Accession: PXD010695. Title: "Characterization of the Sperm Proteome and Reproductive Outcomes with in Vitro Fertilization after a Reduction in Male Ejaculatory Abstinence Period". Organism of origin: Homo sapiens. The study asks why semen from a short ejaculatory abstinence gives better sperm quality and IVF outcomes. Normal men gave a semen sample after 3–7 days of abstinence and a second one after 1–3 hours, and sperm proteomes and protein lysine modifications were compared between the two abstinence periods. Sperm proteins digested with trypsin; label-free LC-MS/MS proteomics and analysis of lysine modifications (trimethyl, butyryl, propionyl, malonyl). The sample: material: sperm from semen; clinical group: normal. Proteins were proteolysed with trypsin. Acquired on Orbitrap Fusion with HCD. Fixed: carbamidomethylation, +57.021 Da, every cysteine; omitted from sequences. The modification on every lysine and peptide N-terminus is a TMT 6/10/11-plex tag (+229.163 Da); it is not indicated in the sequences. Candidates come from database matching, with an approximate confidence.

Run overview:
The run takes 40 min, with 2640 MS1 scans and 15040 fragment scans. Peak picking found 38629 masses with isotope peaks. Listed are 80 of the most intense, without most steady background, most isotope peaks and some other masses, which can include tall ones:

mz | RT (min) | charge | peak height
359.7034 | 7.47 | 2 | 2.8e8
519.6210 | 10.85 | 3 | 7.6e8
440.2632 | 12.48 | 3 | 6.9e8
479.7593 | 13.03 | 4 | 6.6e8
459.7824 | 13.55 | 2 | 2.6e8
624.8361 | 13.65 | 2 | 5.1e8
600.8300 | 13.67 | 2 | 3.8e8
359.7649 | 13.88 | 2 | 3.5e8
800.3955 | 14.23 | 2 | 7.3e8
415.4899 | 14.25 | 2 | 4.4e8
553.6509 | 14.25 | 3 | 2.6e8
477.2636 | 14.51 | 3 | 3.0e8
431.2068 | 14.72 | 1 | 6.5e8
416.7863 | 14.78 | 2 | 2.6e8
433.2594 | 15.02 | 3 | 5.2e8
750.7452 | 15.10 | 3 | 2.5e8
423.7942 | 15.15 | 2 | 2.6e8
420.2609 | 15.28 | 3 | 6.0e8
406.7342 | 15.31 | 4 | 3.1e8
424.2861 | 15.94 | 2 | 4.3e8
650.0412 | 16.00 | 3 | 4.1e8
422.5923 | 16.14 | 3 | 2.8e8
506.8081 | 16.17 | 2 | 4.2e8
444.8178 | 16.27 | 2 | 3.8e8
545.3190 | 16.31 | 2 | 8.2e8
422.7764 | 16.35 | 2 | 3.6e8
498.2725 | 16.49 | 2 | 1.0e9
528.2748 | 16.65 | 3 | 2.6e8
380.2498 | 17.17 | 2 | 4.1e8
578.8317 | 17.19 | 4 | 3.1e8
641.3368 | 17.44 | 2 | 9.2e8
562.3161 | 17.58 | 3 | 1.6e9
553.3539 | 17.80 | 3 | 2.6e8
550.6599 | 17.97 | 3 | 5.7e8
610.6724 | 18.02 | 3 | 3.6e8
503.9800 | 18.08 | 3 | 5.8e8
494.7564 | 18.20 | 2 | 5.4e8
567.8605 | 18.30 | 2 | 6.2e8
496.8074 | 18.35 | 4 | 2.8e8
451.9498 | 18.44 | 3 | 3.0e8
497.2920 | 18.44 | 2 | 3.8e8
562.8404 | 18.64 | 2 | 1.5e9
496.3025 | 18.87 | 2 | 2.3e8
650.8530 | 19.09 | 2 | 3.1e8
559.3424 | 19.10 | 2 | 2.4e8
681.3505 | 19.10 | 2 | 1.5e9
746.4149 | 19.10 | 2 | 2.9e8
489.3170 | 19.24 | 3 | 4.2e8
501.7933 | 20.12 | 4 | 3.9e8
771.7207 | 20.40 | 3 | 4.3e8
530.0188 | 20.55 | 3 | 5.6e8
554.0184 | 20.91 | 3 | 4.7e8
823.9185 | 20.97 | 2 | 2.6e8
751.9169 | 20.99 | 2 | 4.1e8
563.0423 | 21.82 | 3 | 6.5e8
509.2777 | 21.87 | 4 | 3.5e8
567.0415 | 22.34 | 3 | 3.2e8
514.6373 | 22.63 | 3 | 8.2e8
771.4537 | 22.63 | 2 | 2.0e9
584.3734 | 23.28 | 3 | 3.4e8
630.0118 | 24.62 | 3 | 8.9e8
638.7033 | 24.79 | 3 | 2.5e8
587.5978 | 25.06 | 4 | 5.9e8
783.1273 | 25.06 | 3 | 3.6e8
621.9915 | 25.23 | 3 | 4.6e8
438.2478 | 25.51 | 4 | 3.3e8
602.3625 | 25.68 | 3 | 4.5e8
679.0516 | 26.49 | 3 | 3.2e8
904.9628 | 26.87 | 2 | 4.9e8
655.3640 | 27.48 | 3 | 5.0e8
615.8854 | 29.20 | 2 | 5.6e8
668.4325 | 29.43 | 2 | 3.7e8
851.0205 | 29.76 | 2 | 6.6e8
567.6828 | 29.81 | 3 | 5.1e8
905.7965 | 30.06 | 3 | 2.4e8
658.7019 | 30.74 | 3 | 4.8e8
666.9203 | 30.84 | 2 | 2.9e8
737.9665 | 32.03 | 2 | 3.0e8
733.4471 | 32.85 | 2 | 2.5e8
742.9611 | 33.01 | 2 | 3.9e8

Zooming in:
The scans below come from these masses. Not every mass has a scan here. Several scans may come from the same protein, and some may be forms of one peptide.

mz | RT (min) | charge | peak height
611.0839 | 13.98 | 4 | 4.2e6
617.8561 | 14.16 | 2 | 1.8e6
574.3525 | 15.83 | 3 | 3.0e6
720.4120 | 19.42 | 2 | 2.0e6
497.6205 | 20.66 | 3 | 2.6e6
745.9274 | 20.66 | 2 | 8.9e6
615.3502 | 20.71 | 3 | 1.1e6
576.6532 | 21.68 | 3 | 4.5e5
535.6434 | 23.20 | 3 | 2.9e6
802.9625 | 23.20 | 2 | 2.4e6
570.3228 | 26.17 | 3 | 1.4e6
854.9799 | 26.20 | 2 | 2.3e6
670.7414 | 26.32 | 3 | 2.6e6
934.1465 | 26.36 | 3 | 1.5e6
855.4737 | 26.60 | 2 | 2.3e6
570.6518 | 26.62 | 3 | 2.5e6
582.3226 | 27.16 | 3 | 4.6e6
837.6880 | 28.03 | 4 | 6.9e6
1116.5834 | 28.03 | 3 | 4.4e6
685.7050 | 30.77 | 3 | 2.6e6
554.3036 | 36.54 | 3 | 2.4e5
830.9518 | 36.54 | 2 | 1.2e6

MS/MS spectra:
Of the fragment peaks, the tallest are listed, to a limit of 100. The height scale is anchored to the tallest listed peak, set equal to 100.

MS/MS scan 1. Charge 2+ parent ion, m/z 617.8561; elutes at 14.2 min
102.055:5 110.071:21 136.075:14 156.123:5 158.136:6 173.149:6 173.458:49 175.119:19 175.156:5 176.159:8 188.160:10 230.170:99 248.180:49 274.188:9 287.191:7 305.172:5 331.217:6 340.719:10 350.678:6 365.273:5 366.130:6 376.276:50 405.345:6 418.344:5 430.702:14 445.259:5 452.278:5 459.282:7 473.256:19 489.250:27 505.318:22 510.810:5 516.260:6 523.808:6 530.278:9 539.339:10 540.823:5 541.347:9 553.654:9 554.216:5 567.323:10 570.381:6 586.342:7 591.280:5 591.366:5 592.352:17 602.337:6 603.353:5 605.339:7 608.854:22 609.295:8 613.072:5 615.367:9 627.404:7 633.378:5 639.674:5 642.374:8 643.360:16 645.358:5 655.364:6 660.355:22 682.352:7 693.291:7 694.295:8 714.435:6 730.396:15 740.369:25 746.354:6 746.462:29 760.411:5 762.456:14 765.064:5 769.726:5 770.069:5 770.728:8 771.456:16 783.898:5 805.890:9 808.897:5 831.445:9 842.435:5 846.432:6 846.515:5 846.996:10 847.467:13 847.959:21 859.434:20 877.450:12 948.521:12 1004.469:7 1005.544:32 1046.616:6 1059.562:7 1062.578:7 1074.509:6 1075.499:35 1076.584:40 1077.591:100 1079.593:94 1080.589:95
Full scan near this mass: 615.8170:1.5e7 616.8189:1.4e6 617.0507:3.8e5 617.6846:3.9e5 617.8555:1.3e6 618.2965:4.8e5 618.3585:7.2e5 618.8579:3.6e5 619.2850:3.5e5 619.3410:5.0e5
Call: GGEGISEK
Chance of being right: 0.75
Fragment assignments: 376.28 -> y1, 505.32 -> y2, 592.35 -> y3, 762.46 -> y5, 948.52 -> y7, 287.19 -> b1, 473.26 -> b3, 530.28 -> b4, 643.36 -> b5, 730.40 -> b6, 859.43 -> b7, 445.26 -> a3, 615.37 -> a5, 831.45 -> a7, 608.85 -> p-H2O++, 102.06 -> imm E, 230.17 -> intact tag

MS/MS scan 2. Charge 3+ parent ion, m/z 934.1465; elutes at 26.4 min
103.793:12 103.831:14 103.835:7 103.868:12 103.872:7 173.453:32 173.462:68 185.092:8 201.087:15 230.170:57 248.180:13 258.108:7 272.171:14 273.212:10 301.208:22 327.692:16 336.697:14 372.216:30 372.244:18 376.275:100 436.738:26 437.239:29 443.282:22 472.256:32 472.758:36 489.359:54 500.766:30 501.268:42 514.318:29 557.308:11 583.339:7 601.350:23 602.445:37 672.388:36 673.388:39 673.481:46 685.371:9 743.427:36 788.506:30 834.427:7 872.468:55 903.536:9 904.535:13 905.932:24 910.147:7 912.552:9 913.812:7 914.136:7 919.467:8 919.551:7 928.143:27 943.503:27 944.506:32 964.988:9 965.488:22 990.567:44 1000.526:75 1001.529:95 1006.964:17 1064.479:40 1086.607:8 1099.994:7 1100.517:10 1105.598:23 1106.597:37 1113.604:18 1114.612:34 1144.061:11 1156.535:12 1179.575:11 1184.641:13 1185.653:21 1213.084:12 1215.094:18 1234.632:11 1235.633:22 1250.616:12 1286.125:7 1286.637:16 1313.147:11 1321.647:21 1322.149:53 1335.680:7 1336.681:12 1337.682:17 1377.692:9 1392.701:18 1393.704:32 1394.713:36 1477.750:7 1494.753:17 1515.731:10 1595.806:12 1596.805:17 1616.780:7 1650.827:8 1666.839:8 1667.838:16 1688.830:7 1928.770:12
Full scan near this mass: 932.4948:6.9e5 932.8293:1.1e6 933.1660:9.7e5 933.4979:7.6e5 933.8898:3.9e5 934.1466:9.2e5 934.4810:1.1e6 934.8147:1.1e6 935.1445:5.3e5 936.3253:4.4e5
Call: unidentified

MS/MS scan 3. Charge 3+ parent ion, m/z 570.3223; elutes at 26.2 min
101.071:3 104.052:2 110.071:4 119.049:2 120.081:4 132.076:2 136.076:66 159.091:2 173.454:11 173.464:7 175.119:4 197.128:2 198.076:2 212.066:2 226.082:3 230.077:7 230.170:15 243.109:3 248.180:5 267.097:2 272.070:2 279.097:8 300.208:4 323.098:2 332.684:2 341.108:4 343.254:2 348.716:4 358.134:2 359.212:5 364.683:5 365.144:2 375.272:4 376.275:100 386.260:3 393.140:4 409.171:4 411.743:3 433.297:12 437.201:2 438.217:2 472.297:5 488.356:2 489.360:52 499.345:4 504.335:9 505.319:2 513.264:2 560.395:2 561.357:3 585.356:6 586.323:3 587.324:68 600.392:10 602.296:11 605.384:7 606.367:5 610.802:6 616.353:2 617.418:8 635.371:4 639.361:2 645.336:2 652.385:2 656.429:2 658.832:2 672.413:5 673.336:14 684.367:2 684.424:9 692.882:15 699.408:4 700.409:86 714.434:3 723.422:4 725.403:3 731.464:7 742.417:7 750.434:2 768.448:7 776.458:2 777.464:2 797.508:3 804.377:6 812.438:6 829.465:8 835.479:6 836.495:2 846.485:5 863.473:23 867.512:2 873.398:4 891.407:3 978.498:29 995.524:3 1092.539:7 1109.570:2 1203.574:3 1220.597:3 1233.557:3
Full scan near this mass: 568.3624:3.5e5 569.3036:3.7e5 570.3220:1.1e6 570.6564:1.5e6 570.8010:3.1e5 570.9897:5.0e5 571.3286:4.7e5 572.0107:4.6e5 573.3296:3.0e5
Call: ELDLYDNQIK
Chance of being right: 0.99
Fragment assignments: 376.28 -> y1, 489.36 -> y2, 617.42 -> y3, 731.46 -> y4, 846.49 -> y5, 359.21 -> b1, 472.30 -> b2, 587.32 -> b3, 700.41 -> b4, 863.47 -> b5, 978.50 -> b6, 1092.54 -> b7, 1220.60 -> b8, 600.39 -> y3-NH3, 714.43 -> y4-NH3, 829.47 -> y5-NH3, 1203.57 -> b8-NH3, 672.41 -> a4, 835.48 -> a5, 230.08 -> int DN, 243.11 -> int NQ, 279.10 -> int YD, 358.13 -> int DNQ, 393.14 -> int YDN, 101.07 -> imm Q, 136.08 -> imm Y, 230.17 -> intact tag

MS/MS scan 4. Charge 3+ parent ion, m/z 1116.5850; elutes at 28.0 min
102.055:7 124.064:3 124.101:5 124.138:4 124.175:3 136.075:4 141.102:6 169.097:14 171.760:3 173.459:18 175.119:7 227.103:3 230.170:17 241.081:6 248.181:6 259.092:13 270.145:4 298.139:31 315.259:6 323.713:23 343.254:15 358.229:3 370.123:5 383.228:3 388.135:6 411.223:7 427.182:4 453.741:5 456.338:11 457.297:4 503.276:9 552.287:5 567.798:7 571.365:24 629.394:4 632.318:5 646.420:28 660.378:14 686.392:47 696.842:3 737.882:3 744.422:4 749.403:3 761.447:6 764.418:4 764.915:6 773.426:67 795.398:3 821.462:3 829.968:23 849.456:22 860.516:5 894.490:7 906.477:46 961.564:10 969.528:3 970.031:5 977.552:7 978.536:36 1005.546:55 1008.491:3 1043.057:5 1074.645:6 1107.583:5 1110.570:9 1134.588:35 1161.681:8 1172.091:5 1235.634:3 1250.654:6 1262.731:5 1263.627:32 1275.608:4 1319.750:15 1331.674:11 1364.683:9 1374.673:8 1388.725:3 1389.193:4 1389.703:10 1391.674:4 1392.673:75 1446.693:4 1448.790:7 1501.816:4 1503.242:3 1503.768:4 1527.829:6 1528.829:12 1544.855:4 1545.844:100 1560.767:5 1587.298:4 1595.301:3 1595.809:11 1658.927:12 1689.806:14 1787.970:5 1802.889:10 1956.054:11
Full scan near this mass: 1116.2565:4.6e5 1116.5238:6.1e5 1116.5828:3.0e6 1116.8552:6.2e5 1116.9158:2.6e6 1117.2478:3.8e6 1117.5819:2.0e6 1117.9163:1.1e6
Call: LIDDYGVEEEPAELPEGTSLTVDNKR
Chance of being right: 0.99
Fragment assignments: 175.12 -> y1, 646.42 -> y3, 323.71 -> y3++, 761.45 -> y4, 860.52 -> y5, 961.56 -> y6, 1074.65 -> y7, 1161.68 -> y8, 1262.73 -> y9, 1319.75 -> y10, 660.38 -> y10++, 1448.79 -> y11, 1545.84 -> y12, 773.43 -> y12++, 1658.93 -> y13, 829.97 -> y13++, 1787.97 -> y14, 894.49 -> y14++, 1956.05 -> y16, 978.54 -> y16++, 1043.06 -> y17++, 1107.58 -> y18++, 1172.09 -> y19++, 1331.67 -> y22++, 1389.19 -> y23++, 1446.69 -> y24++, 1503.24 -> y25++, 343.25 -> b1, 456.34 -> b2, 571.37 -> b3, 686.39 -> b4, 849.46 -> b5, 906.48 -> b6, 1005.55 -> b7, 1134.59 -> b8, 1263.63 -> b9, 1392.67 -> b10, 1560.77 -> b12, 1689.81 -> b13, 1802.89 -> b14, 1587.30 -> b25++, 629.39 -> y3-NH3, 744.42 -> y4-NH3, 1527.83 -> y12-H2O, 1528.83 -> y12-NH3, 764.42 -> y12-H2O++, 764.92 -> y12-NH3++, 821.46 -> y13-NH3++, 969.53 -> y16-H2O++, 1374.67 -> b10-H2O, 315.26 -> a1, 977.55 -> a7, 1235.63 -> a9, 1364.68 -> a10, 1110.57 -> p-H2O+++, 141.10 -> int PA-CO, 169.10 -> int PA, 227.10 -> int EP, 241.08 -> int EE-H2O, 259.09 -> int EE, 298.14 -> int EPA, 370.12 -> int EEE-H2O, 388.14 -> int EEE, 411.22 -> int PAEL, 427.18 -> int EEPA, 102.06 -> imm E, 136.08 -> imm Y, 230.17 -> intact tag, 970.03 -> y16-H2O++ isotope, 1389.70 -> y23++ isotope

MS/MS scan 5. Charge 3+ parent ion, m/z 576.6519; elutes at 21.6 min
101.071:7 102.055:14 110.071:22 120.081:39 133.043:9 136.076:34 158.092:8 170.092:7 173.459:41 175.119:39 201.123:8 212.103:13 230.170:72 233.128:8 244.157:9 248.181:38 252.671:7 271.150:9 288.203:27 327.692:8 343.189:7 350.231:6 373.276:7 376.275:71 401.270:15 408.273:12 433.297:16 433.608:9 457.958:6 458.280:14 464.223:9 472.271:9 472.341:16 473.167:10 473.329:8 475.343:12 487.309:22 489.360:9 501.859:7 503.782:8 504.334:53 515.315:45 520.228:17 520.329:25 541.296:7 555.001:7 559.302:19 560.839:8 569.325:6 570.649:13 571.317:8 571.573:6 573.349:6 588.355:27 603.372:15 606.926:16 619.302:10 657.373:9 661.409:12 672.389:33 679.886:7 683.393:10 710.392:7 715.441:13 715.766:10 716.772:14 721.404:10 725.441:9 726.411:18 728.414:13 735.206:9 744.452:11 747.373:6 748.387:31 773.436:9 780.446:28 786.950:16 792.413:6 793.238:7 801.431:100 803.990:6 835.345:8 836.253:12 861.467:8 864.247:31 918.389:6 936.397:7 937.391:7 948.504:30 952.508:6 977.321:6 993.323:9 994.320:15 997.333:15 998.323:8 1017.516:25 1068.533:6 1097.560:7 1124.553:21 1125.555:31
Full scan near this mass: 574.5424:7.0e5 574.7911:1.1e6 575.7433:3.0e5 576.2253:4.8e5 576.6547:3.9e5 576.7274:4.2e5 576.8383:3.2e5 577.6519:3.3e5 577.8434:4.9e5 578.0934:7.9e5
Call: ATSVCISPYSGK
Chance of being right: 0.99
Fragment assignments: 376.28 -> y1, 433.30 -> y2, 520.33 -> y3, 683.39 -> y4, 780.45 -> y5, 588.36 -> b4, 748.39 -> b5, 861.47 -> b6, 948.50 -> b7, 570.65 -> p-H2O+++, 133.04 -> imm C(cam), 136.08 -> imm Y, 230.17 -> intact tag

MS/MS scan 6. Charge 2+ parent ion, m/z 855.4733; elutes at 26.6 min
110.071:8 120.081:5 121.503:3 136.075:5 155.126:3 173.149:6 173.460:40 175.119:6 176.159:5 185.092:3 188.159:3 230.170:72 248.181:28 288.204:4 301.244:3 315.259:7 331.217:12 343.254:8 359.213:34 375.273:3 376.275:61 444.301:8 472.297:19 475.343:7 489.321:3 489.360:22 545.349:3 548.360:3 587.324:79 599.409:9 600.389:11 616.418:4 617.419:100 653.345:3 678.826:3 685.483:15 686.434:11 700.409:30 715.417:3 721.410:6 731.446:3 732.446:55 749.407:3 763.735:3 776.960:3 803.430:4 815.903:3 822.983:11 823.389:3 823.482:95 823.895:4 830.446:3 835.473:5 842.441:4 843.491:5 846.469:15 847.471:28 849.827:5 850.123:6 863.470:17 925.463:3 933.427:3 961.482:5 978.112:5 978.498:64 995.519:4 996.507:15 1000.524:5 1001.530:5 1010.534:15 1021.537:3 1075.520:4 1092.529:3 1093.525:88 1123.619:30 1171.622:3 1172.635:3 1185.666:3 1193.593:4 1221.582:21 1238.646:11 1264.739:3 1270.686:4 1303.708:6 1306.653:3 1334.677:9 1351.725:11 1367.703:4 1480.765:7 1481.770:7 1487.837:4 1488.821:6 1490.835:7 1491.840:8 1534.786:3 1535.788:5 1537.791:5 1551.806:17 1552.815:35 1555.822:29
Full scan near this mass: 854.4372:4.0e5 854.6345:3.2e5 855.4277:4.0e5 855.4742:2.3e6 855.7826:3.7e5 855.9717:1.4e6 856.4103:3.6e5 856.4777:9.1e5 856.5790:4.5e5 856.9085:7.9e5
Against scan 3, this peptide measures about 0.99 Da heavier. Recurring here: that scan's b2, b3, b4, b5, b6, y1, y2 and y3. Moved by the same mass: that scan's b7 to 1093.53, b8 to 1221.58, y4 to 732.45, y5 to 847.47.
Call: ELDLYDN[+0.9840]QIK
Chance of being right: 0.99
Fragment assignments: 376.28 -> y1, 489.36 -> y2, 617.42 -> y3, 732.45 -> y4, 847.47 -> y5, 1010.53 -> y6, 1123.62 -> y7, 1238.65 -> y8, 1351.73 -> y9, 359.21 -> b1, 472.30 -> b2, 587.32 -> b3, 700.41 -> b4, 863.47 -> b5, 978.50 -> b6, 1093.53 -> b7, 1221.58 -> b8, 1334.68 -> b9, 599.41 -> y3-H2O, 600.39 -> y3-NH3, 715.42 -> y4-NH3, 830.45 -> y5-NH3, 1075.52 -> b7-H2O, 331.22 -> a1, 444.30 -> a2, 835.47 -> a5, 1193.59 -> a8, 846.47 -> p-H2O++, 136.08 -> imm Y, 230.17 -> intact tag

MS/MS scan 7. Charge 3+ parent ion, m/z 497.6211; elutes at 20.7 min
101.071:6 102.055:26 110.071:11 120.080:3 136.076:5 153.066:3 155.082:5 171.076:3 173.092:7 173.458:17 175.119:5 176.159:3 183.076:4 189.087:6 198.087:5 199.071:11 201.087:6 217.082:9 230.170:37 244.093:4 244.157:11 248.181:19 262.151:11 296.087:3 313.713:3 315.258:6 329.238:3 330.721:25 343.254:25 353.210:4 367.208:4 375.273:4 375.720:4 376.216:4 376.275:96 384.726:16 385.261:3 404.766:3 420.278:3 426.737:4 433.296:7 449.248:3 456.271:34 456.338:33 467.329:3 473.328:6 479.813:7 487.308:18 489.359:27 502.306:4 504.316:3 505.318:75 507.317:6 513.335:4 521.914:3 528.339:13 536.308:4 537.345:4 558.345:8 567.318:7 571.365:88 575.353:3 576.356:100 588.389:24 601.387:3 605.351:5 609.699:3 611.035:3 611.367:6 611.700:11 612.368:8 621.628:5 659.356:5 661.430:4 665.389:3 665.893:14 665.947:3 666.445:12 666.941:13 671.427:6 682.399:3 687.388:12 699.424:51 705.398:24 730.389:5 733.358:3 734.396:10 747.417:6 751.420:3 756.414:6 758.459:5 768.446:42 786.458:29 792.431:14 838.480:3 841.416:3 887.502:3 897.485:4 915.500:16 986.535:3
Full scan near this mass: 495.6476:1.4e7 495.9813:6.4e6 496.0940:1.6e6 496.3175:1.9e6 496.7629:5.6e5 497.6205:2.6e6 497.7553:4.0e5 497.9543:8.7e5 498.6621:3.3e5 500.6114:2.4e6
Call: ILDQSEAEK
Chance of being right: 0.99
Fragment assignments: 376.28 -> y1, 505.32 -> y2, 576.36 -> y3, 705.40 -> y4, 792.43 -> y5, 343.25 -> b1, 456.34 -> b2, 571.37 -> b3, 699.42 -> b4, 786.46 -> b5, 915.50 -> b6, 986.54 -> b7, 487.31 -> y2-H2O, 244.16 -> y2-H2O++, 558.35 -> y3-H2O, 687.39 -> y4-H2O, 682.40 -> b4-NH3, 768.45 -> b5-H2O, 897.49 -> b6-H2O, 315.26 -> a1, 671.43 -> a4, 758.46 -> a5, 887.50 -> a6, 173.09 -> int EA-CO, 183.08 -> int EA-H2O, 189.09 -> int SE-CO, 199.07 -> int SE-H2O, 201.09 -> int EA, 217.08 -> int SE, 244.09 -> int DQ, 101.07 -> imm Q, 102.06 -> imm E, 230.17 -> intact tag

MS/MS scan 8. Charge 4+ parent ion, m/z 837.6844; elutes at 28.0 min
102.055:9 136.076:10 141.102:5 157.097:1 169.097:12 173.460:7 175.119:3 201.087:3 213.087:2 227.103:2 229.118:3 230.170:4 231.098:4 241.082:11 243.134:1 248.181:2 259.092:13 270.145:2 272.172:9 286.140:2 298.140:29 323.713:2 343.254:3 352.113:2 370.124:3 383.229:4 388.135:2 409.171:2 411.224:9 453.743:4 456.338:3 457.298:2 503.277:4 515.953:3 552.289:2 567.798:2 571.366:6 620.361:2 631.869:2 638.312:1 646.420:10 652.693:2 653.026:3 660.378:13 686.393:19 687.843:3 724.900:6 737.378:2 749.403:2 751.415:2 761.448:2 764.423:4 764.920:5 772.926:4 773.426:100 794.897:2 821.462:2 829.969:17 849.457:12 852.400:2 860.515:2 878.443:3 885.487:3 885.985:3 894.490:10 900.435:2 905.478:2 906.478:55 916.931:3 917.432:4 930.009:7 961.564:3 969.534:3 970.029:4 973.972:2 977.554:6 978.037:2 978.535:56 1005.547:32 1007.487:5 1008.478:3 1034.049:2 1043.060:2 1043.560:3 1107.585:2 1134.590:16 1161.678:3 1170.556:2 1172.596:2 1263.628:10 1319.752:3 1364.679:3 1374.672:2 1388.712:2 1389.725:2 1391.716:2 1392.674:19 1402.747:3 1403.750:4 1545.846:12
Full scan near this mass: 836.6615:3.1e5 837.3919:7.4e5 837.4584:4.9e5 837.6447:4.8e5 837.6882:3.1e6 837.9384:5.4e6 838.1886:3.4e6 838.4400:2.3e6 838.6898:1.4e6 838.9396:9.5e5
Same neutral mass as scan 4, at another charge and at about the same time. Recurring here: that scan's y10++, y12, y12++, y13++, y14++, y16++, y17++ and y18++.
Call: LIDDYGVEEEPAELPEGTSLTVDNKR
Chance of being right: 0.99
Fragment assignments: 175.12 -> y1, 646.42 -> y3, 323.71 -> y3++, 761.45 -> y4, 860.52 -> y5, 961.56 -> y6, 1161.68 -> y8, 631.87 -> y9++, 1319.75 -> y10, 660.38 -> y10++, 724.90 -> y11++, 1545.85 -> y12, 773.43 -> y12++, 515.95 -> y12+++, 829.97 -> y13++, 894.49 -> y14++, 930.01 -> y15++, 978.54 -> y16++, 652.69 -> y16+++, 1043.06 -> y17++, 1107.59 -> y18++, 343.25 -> b1, 456.34 -> b2, 571.37 -> b3, 686.39 -> b4, 849.46 -> b5, 906.48 -> b6, 1005.55 -> b7, 1134.59 -> b8, 1263.63 -> b9, 1392.67 -> b10, 764.42 -> y12-H2O++, 764.92 -> y12-NH3++, 821.46 -> y13-NH3++, 885.49 -> y14-H2O++, 969.53 -> y16-H2O++, 970.03 -> y16-NH3++, 1034.05 -> y17-H2O++, 1374.67 -> b10-H2O, 977.55 -> a7, 1364.68 -> a10, 141.10 -> int PA-CO, 157.10 -> int GV, 169.10 -> int PA, 201.09 -> int AE, 227.10 -> int EP, 229.12 -> int ID, 231.10 -> int EE-CO, 241.08 -> int EE-H2O, 243.13 -> int EL, 259.09 -> int EE, 286.14 -> int GVE, 298.14 -> int EPA, 370.12 -> int EEE-H2O, 388.14 -> int EEE, 411.22 -> int PAEL, 102.06 -> imm E, 136.08 -> imm Y, 230.17 -> intact tag, 653.03 -> y16+++ isotope, 885.99 -> y14-H2O++ isotope, 1043.56 -> y17++ isotope

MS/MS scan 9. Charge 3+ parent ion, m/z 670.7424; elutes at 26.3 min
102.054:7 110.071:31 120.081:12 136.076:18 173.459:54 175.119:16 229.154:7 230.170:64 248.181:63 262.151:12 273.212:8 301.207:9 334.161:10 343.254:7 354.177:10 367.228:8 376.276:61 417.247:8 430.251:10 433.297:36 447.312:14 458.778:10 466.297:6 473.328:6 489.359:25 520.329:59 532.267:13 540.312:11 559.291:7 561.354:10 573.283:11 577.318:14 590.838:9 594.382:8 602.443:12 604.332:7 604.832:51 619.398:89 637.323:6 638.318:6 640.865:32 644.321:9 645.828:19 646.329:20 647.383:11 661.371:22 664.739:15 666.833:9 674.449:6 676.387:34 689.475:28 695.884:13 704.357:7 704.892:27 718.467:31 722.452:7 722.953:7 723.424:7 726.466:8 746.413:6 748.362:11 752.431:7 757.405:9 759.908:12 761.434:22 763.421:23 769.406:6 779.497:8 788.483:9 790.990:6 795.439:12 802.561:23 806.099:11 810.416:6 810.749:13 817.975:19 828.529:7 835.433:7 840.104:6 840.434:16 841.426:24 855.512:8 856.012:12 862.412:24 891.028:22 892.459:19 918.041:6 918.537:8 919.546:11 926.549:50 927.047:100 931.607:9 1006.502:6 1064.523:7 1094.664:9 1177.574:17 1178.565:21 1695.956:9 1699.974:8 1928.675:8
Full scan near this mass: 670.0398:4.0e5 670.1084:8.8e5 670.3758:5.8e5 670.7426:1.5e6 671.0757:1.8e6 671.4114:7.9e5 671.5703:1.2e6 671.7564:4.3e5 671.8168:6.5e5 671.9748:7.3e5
Call: AEEKYEISLLK
Chance of being right: 0.99
Fragment assignments: 376.28 -> y1, 489.36 -> y2, 602.44 -> y3, 689.48 -> y4, 802.56 -> y5, 931.61 -> y6, 1094.66 -> y7, 726.47 -> y8++, 790.99 -> y9++, 855.51 -> y10++, 301.21 -> b1, 430.25 -> b2, 559.29 -> b3, 458.78 -> b4++, 540.31 -> b5++, 604.83 -> b6++, 661.37 -> b7++, 704.89 -> b8++, 761.43 -> b9++, 817.98 -> b10++, 695.88 -> b8-H2O++, 752.43 -> b9-H2O++, 273.21 -> a1, 664.74 -> p-H2O+++, 102.05 -> imm E, 136.08 -> imm Y, 230.17 -> intact tag, 856.01 -> y10++ isotope

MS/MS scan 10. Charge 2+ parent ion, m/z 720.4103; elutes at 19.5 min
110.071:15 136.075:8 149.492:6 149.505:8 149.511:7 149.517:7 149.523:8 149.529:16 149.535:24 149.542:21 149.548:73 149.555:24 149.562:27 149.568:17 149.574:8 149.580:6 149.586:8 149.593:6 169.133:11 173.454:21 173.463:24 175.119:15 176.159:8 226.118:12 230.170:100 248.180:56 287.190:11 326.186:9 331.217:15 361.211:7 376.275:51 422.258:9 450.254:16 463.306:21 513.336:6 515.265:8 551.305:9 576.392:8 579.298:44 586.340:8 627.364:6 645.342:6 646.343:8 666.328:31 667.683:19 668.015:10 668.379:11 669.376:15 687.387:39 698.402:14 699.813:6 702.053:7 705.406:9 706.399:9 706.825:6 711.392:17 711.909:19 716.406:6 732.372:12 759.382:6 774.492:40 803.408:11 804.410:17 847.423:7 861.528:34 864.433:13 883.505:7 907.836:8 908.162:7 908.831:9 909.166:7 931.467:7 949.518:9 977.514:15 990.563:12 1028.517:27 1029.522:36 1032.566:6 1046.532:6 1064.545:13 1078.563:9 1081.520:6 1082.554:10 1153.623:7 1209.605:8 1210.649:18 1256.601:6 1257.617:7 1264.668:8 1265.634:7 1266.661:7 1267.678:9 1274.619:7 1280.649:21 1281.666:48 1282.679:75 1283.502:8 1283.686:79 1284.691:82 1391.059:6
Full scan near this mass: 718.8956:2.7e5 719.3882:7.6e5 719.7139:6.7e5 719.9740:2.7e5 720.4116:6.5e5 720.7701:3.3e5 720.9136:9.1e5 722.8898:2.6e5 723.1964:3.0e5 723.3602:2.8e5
Call: GYESPTLSK
Chance of being right: 0.99
Fragment assignments: 376.28 -> y1, 463.31 -> y2, 576.39 -> y3, 774.49 -> y5, 861.53 -> y6, 990.56 -> y7, 1153.62 -> y8, 287.19 -> b1, 450.25 -> b2, 579.30 -> b3, 666.33 -> b4, 864.43 -> b6, 977.51 -> b7, 1064.55 -> b8, 1046.53 -> b8-H2O, 422.26 -> a2, 551.31 -> a3, 949.52 -> a7, 136.08 -> imm Y, 230.17 -> intact tag

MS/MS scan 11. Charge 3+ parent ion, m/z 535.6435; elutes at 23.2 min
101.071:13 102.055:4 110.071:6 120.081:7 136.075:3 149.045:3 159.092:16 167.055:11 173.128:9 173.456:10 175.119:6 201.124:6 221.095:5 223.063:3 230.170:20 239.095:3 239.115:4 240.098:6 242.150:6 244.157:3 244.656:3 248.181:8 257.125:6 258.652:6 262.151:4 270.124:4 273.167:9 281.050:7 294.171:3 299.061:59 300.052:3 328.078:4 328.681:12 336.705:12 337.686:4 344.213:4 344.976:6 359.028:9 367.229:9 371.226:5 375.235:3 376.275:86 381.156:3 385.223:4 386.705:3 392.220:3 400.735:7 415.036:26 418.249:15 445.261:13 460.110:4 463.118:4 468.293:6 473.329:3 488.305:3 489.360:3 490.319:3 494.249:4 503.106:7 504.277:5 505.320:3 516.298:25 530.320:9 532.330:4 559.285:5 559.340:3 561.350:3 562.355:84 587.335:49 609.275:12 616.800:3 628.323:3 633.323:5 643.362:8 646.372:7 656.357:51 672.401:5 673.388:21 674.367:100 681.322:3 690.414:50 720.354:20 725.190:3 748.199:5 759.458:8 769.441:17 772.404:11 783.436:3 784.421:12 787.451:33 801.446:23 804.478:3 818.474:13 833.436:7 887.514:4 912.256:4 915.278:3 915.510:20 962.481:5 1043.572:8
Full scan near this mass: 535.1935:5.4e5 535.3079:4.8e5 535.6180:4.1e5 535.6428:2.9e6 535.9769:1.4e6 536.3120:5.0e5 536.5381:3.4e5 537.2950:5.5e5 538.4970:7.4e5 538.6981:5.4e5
Call: NTAASLQQWK
Chance of being right: 0.99
Fragment assignments: 376.28 -> y1, 562.36 -> y2, 690.41 -> y3, 818.47 -> y4, 344.21 -> b1, 445.26 -> b2, 516.30 -> b3, 587.34 -> b4, 674.37 -> b5, 787.45 -> b6, 915.51 -> b7, 1043.57 -> b8, 273.17 -> y2-NH3++, 672.40 -> y3-H2O, 673.39 -> y3-NH3, 801.45 -> y4-NH3, 656.36 -> b5-H2O, 769.44 -> b6-H2O, 488.31 -> a3, 559.34 -> a4, 646.37 -> a5, 759.46 -> a6, 887.51 -> a7, 173.13 -> int SL-CO, 201.12 -> int SL, 242.15 -> int LQ, 257.13 -> int QQ, 101.07 -> imm Q, 159.09 -> imm W, 230.17 -> intact tag
Likely also present: TSPQELSEELSR [z=3] - 175.12 -> y1, 262.15 -> y2, 375.24 -> y3, 418.25 -> b2, 504.28 -> y4, 633.32 -> y5, 643.36 -> b4, 720.35 -> y6, 772.40 -> b5, 833.44 -> y7, 962.48 -> y8

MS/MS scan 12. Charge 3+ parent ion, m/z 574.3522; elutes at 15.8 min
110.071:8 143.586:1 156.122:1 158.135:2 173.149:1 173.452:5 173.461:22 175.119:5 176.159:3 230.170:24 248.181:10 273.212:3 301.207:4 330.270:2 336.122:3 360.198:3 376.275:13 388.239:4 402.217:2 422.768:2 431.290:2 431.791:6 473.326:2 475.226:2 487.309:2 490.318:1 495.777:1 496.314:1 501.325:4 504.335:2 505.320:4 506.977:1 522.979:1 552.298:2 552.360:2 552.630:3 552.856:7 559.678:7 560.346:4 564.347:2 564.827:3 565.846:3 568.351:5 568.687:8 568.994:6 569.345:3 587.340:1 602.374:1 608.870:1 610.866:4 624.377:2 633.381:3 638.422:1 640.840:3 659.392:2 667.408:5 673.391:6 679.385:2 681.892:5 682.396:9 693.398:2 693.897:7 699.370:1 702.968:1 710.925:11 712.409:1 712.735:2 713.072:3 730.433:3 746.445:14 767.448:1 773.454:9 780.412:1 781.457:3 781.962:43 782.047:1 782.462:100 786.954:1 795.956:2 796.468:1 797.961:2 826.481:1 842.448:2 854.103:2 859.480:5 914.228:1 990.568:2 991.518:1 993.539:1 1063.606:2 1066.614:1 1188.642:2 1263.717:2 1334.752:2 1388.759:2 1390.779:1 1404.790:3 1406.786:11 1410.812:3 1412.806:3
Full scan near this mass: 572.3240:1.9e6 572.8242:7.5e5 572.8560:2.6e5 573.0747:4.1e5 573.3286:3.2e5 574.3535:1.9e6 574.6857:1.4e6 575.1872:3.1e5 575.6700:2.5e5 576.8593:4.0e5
Call: ASLTQEKEK
Chance of being right: 0.99
Fragment assignments: 376.28 -> y1, 505.32 -> y2, 431.79 -> y3++, 496.31 -> y4++, 560.35 -> y5++, 610.87 -> y6++, 667.41 -> y7++, 710.93 -> y8++, 301.21 -> b1, 388.24 -> b2, 501.33 -> b3, 602.37 -> b4, 730.43 -> b5, 859.48 -> b6, 608.87 -> b7++, 673.39 -> b8++, 487.31 -> y2-H2O, 842.45 -> b6-NH3, 273.21 -> a1, 473.33 -> a3, 568.35 -> p-H2O+++, 230.17 -> intact tag, 568.69 -> p-H2O+++ isotope

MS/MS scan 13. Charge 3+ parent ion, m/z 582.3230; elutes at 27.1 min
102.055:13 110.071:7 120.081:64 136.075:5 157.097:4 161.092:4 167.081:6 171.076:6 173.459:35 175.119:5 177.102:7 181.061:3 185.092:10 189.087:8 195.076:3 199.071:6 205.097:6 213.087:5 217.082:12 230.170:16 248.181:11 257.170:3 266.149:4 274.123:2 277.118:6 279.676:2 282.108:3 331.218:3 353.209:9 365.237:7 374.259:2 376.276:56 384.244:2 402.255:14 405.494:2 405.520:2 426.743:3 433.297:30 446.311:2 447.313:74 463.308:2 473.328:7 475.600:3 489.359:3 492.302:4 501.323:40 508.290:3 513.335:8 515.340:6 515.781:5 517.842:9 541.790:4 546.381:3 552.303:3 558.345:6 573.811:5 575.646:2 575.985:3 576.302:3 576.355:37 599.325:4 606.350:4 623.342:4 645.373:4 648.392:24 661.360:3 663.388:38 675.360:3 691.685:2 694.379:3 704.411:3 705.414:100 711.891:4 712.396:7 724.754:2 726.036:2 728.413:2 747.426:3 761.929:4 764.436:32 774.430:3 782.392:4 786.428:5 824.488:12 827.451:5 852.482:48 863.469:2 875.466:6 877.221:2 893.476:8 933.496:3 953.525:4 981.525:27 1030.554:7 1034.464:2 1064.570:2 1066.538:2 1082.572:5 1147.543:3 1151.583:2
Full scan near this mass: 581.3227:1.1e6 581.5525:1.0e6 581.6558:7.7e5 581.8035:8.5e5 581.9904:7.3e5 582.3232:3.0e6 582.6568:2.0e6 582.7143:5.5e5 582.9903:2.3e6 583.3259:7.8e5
Call: TAVFGFETSEAK
Chance of being right: 0.99
Fragment assignments: 376.28 -> y1, 447.31 -> y2, 576.36 -> y3, 663.39 -> y4, 764.44 -> y5, 893.48 -> y6, 331.22 -> b1, 402.26 -> b2, 501.32 -> b3, 648.39 -> b4, 705.41 -> b5, 852.48 -> b6, 981.53 -> b7, 1082.57 -> b8, 558.35 -> y3-H2O, 279.68 -> y3-H2O++, 645.37 -> y4-H2O, 875.47 -> y6-H2O, 384.24 -> b2-H2O, 1064.57 -> b8-H2O, 1151.58 -> b9-H2O, 374.26 -> a2, 473.33 -> a3, 824.49 -> a6, 953.53 -> a7, 161.09 -> int TS-CO, 171.08 -> int TS-H2O, 177.10 -> int FG-CO, 189.09 -> int TS, 199.07 -> int SE-H2O, 205.10 -> int FG, 217.08 -> int SE, 277.12 -> int FE, 102.06 -> imm E, 120.08 -> imm F, 230.17 -> intact tag

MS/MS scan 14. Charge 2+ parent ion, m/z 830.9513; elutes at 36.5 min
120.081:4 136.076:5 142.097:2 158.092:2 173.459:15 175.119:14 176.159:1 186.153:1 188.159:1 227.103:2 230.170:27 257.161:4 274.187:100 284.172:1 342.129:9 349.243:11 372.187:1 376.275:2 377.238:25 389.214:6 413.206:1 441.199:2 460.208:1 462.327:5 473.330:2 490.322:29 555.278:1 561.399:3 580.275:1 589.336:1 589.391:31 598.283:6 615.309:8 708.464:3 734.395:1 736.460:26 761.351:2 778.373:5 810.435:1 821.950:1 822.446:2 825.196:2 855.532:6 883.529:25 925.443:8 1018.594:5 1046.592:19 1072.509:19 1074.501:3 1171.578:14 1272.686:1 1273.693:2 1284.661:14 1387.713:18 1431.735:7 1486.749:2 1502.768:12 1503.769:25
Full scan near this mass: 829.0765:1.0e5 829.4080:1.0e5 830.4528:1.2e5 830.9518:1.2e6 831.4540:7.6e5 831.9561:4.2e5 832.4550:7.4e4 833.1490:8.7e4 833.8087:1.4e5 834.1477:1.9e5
Call: FLVFFYPEDVR
Chance of being right: 0.99
Fragment assignments: 175.12 -> y1, 274.19 -> y2, 389.21 -> y3, 615.31 -> y5, 778.37 -> y6, 925.44 -> y7, 1072.51 -> y8, 1171.58 -> y9, 1284.66 -> y10, 377.24 -> b1, 490.32 -> b2, 589.39 -> b3, 736.46 -> b4, 883.53 -> b5, 1046.59 -> b6, 1272.69 -> b8, 1387.71 -> b9, 158.09 -> y1-NH3, 257.16 -> y2-NH3, 372.19 -> y3-NH3, 598.28 -> y5-NH3, 761.35 -> y6-NH3, 349.24 -> a1, 462.33 -> a2, 561.40 -> a3, 708.46 -> a4, 855.53 -> a5, 1018.59 -> a6, 821.95 -> p-H2O++, 227.10 -> int PE, 342.13 -> int PED, 441.20 -> int PEDV, 120.08 -> imm F, 136.08 -> imm Y, 230.17 -> intact tag, 822.45 -> p-H2O++ isotope, 1273.69 -> b8 isotope

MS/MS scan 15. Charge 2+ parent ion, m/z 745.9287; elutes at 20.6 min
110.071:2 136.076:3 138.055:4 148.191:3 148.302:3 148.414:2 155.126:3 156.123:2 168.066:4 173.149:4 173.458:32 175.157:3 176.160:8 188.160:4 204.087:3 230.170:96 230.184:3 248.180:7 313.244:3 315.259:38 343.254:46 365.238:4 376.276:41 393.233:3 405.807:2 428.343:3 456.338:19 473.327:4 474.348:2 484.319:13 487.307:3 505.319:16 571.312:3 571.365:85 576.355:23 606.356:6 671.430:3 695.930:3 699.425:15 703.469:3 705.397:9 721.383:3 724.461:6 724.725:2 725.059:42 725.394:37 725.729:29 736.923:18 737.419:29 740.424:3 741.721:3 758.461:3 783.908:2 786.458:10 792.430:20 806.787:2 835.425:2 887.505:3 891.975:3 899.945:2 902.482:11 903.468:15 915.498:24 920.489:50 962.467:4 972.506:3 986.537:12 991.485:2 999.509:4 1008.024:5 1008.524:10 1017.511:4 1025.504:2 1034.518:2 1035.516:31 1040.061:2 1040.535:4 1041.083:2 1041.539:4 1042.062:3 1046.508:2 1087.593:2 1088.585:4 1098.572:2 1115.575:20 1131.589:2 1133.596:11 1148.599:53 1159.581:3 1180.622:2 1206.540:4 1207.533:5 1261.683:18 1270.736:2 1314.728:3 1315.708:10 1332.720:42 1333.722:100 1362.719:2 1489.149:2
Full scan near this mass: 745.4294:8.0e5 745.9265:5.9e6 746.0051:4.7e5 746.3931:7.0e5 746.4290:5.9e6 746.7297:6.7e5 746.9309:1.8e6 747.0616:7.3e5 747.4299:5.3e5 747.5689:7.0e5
The same neutral mass as scan 7, at another charge and at about the same time. Shared peaks include scan 7's b5, b6, b7, y1, y2, y3, y4 and y5.
Call: ILDQSEAEK
Chance of being right: 0.99
Fragment assignments: 376.28 -> y1, 505.32 -> y2, 576.36 -> y3, 705.40 -> y4, 792.43 -> y5, 920.49 -> y6, 1035.52 -> y7, 1148.60 -> y8, 343.25 -> b1, 456.34 -> b2, 571.37 -> b3, 699.43 -> b4, 786.46 -> b5, 915.50 -> b6, 986.54 -> b7, 1115.58 -> b8, 487.31 -> y2-H2O, 902.48 -> y6-H2O, 903.47 -> y6-NH3, 1017.51 -> y7-H2O, 315.26 -> a1, 428.34 -> a2, 671.43 -> a4, 758.46 -> a5, 887.51 -> a6, 736.92 -> p-H2O++, 737.42 -> p-NH3++, 230.17 -> intact tag

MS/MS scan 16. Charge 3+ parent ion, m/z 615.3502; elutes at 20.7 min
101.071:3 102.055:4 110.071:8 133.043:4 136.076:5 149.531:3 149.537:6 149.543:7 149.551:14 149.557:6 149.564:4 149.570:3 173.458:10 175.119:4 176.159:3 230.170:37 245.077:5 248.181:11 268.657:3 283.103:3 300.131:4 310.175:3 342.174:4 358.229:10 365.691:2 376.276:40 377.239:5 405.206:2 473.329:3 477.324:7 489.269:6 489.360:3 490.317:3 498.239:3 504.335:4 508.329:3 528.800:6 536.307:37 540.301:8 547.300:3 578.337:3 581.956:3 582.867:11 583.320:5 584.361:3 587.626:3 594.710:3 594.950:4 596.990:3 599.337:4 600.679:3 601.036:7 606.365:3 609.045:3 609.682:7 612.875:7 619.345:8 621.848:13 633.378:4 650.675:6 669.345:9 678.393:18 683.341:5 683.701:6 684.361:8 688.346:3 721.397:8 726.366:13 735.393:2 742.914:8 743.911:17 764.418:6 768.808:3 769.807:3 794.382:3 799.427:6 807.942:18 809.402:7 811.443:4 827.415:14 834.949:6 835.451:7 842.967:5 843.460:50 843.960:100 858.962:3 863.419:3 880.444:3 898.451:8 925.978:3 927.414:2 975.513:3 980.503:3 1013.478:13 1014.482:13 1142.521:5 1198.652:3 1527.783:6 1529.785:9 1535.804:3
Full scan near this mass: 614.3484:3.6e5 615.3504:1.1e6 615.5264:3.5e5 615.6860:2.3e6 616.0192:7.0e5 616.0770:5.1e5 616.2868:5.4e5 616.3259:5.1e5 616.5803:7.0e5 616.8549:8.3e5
Call: QMMGGFKETK
Chance of being right: 0.99
Fragment assignments: 376.28 -> y1, 477.32 -> y2, 606.37 -> y3, 584.36 -> y6++, 612.88 -> y7++, 678.39 -> y8++, 743.91 -> y9++, 358.23 -> b1, 489.27 -> b2, 684.36 -> b8++, 735.39 -> y9-NH3++, 863.42 -> b6-H2O, 101.07 -> imm Q, 102.06 -> imm E, 230.17 -> intact tag

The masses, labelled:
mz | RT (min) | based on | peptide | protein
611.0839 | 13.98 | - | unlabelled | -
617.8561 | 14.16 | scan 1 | GGEGISEK (uncertain) | CRYBG3, if the peptide is right
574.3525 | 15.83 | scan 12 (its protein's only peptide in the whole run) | ASLTQEKEK | ME1 (rests on one peptide)
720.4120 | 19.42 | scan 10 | GYESPTLSK | CRYBG3
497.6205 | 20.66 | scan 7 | ILDQSEAEK | MVP
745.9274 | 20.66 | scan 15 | ILDQSEAEK | MVP
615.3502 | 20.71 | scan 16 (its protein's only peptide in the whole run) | QMMGGFKETK | PACSIN2 (rests on one peptide)
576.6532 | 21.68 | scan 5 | ATSVCISPYSGK | CRYBG3
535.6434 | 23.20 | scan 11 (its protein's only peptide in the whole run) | NTAASLQQWK | SMN1 (rests on one peptide)
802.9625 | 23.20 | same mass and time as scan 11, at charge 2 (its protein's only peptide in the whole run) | NTAASLQQWK | SMN1 (rests on one peptide)
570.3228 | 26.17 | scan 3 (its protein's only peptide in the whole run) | ELDLYDNQIK | PPP1R7 (rests on one peptide)
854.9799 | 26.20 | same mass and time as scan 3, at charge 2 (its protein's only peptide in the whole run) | ELDLYDNQIK | PPP1R7 (rests on one peptide)
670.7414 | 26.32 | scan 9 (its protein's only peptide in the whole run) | AEEKYEISLLK | TSNAXIP1 (rests on one peptide)
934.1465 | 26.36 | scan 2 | unlabelled | -
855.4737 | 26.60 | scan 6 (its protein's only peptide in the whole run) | ELDLYDN[+0.9840]QIK | PPP1R7 (rests on one peptide)
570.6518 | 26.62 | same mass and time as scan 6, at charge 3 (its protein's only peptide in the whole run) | ELDLYDN[+0.9840]QIK | PPP1R7 (rests on one peptide)
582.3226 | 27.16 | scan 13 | TAVFGFETSEAK | MVP
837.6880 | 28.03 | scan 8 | LIDDYGVEEEPAELPEGTSLTVDNKR | PURA
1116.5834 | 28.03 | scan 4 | LIDDYGVEEEPAELPEGTSLTVDNKR | PURA
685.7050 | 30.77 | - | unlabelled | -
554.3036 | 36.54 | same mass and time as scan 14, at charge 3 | FLVFFYPEDVR | PARP14
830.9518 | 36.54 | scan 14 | FLVFFYPEDVR | PARP14

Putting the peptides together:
- Scans 5 and 10: 2 peptides of Very large A-kinase anchor protein (CRYBG3, Q68DQ2). These scans cover residues 1931-1939 and 2862-2873 of its 2970 residues. Scan 1 may belong here too.
- Scans 7, 13 and 15: 2 peptides of Major vault protein (MVP, Q14764). These scans cover residues 601-612 and 693-701 of its 893 residues.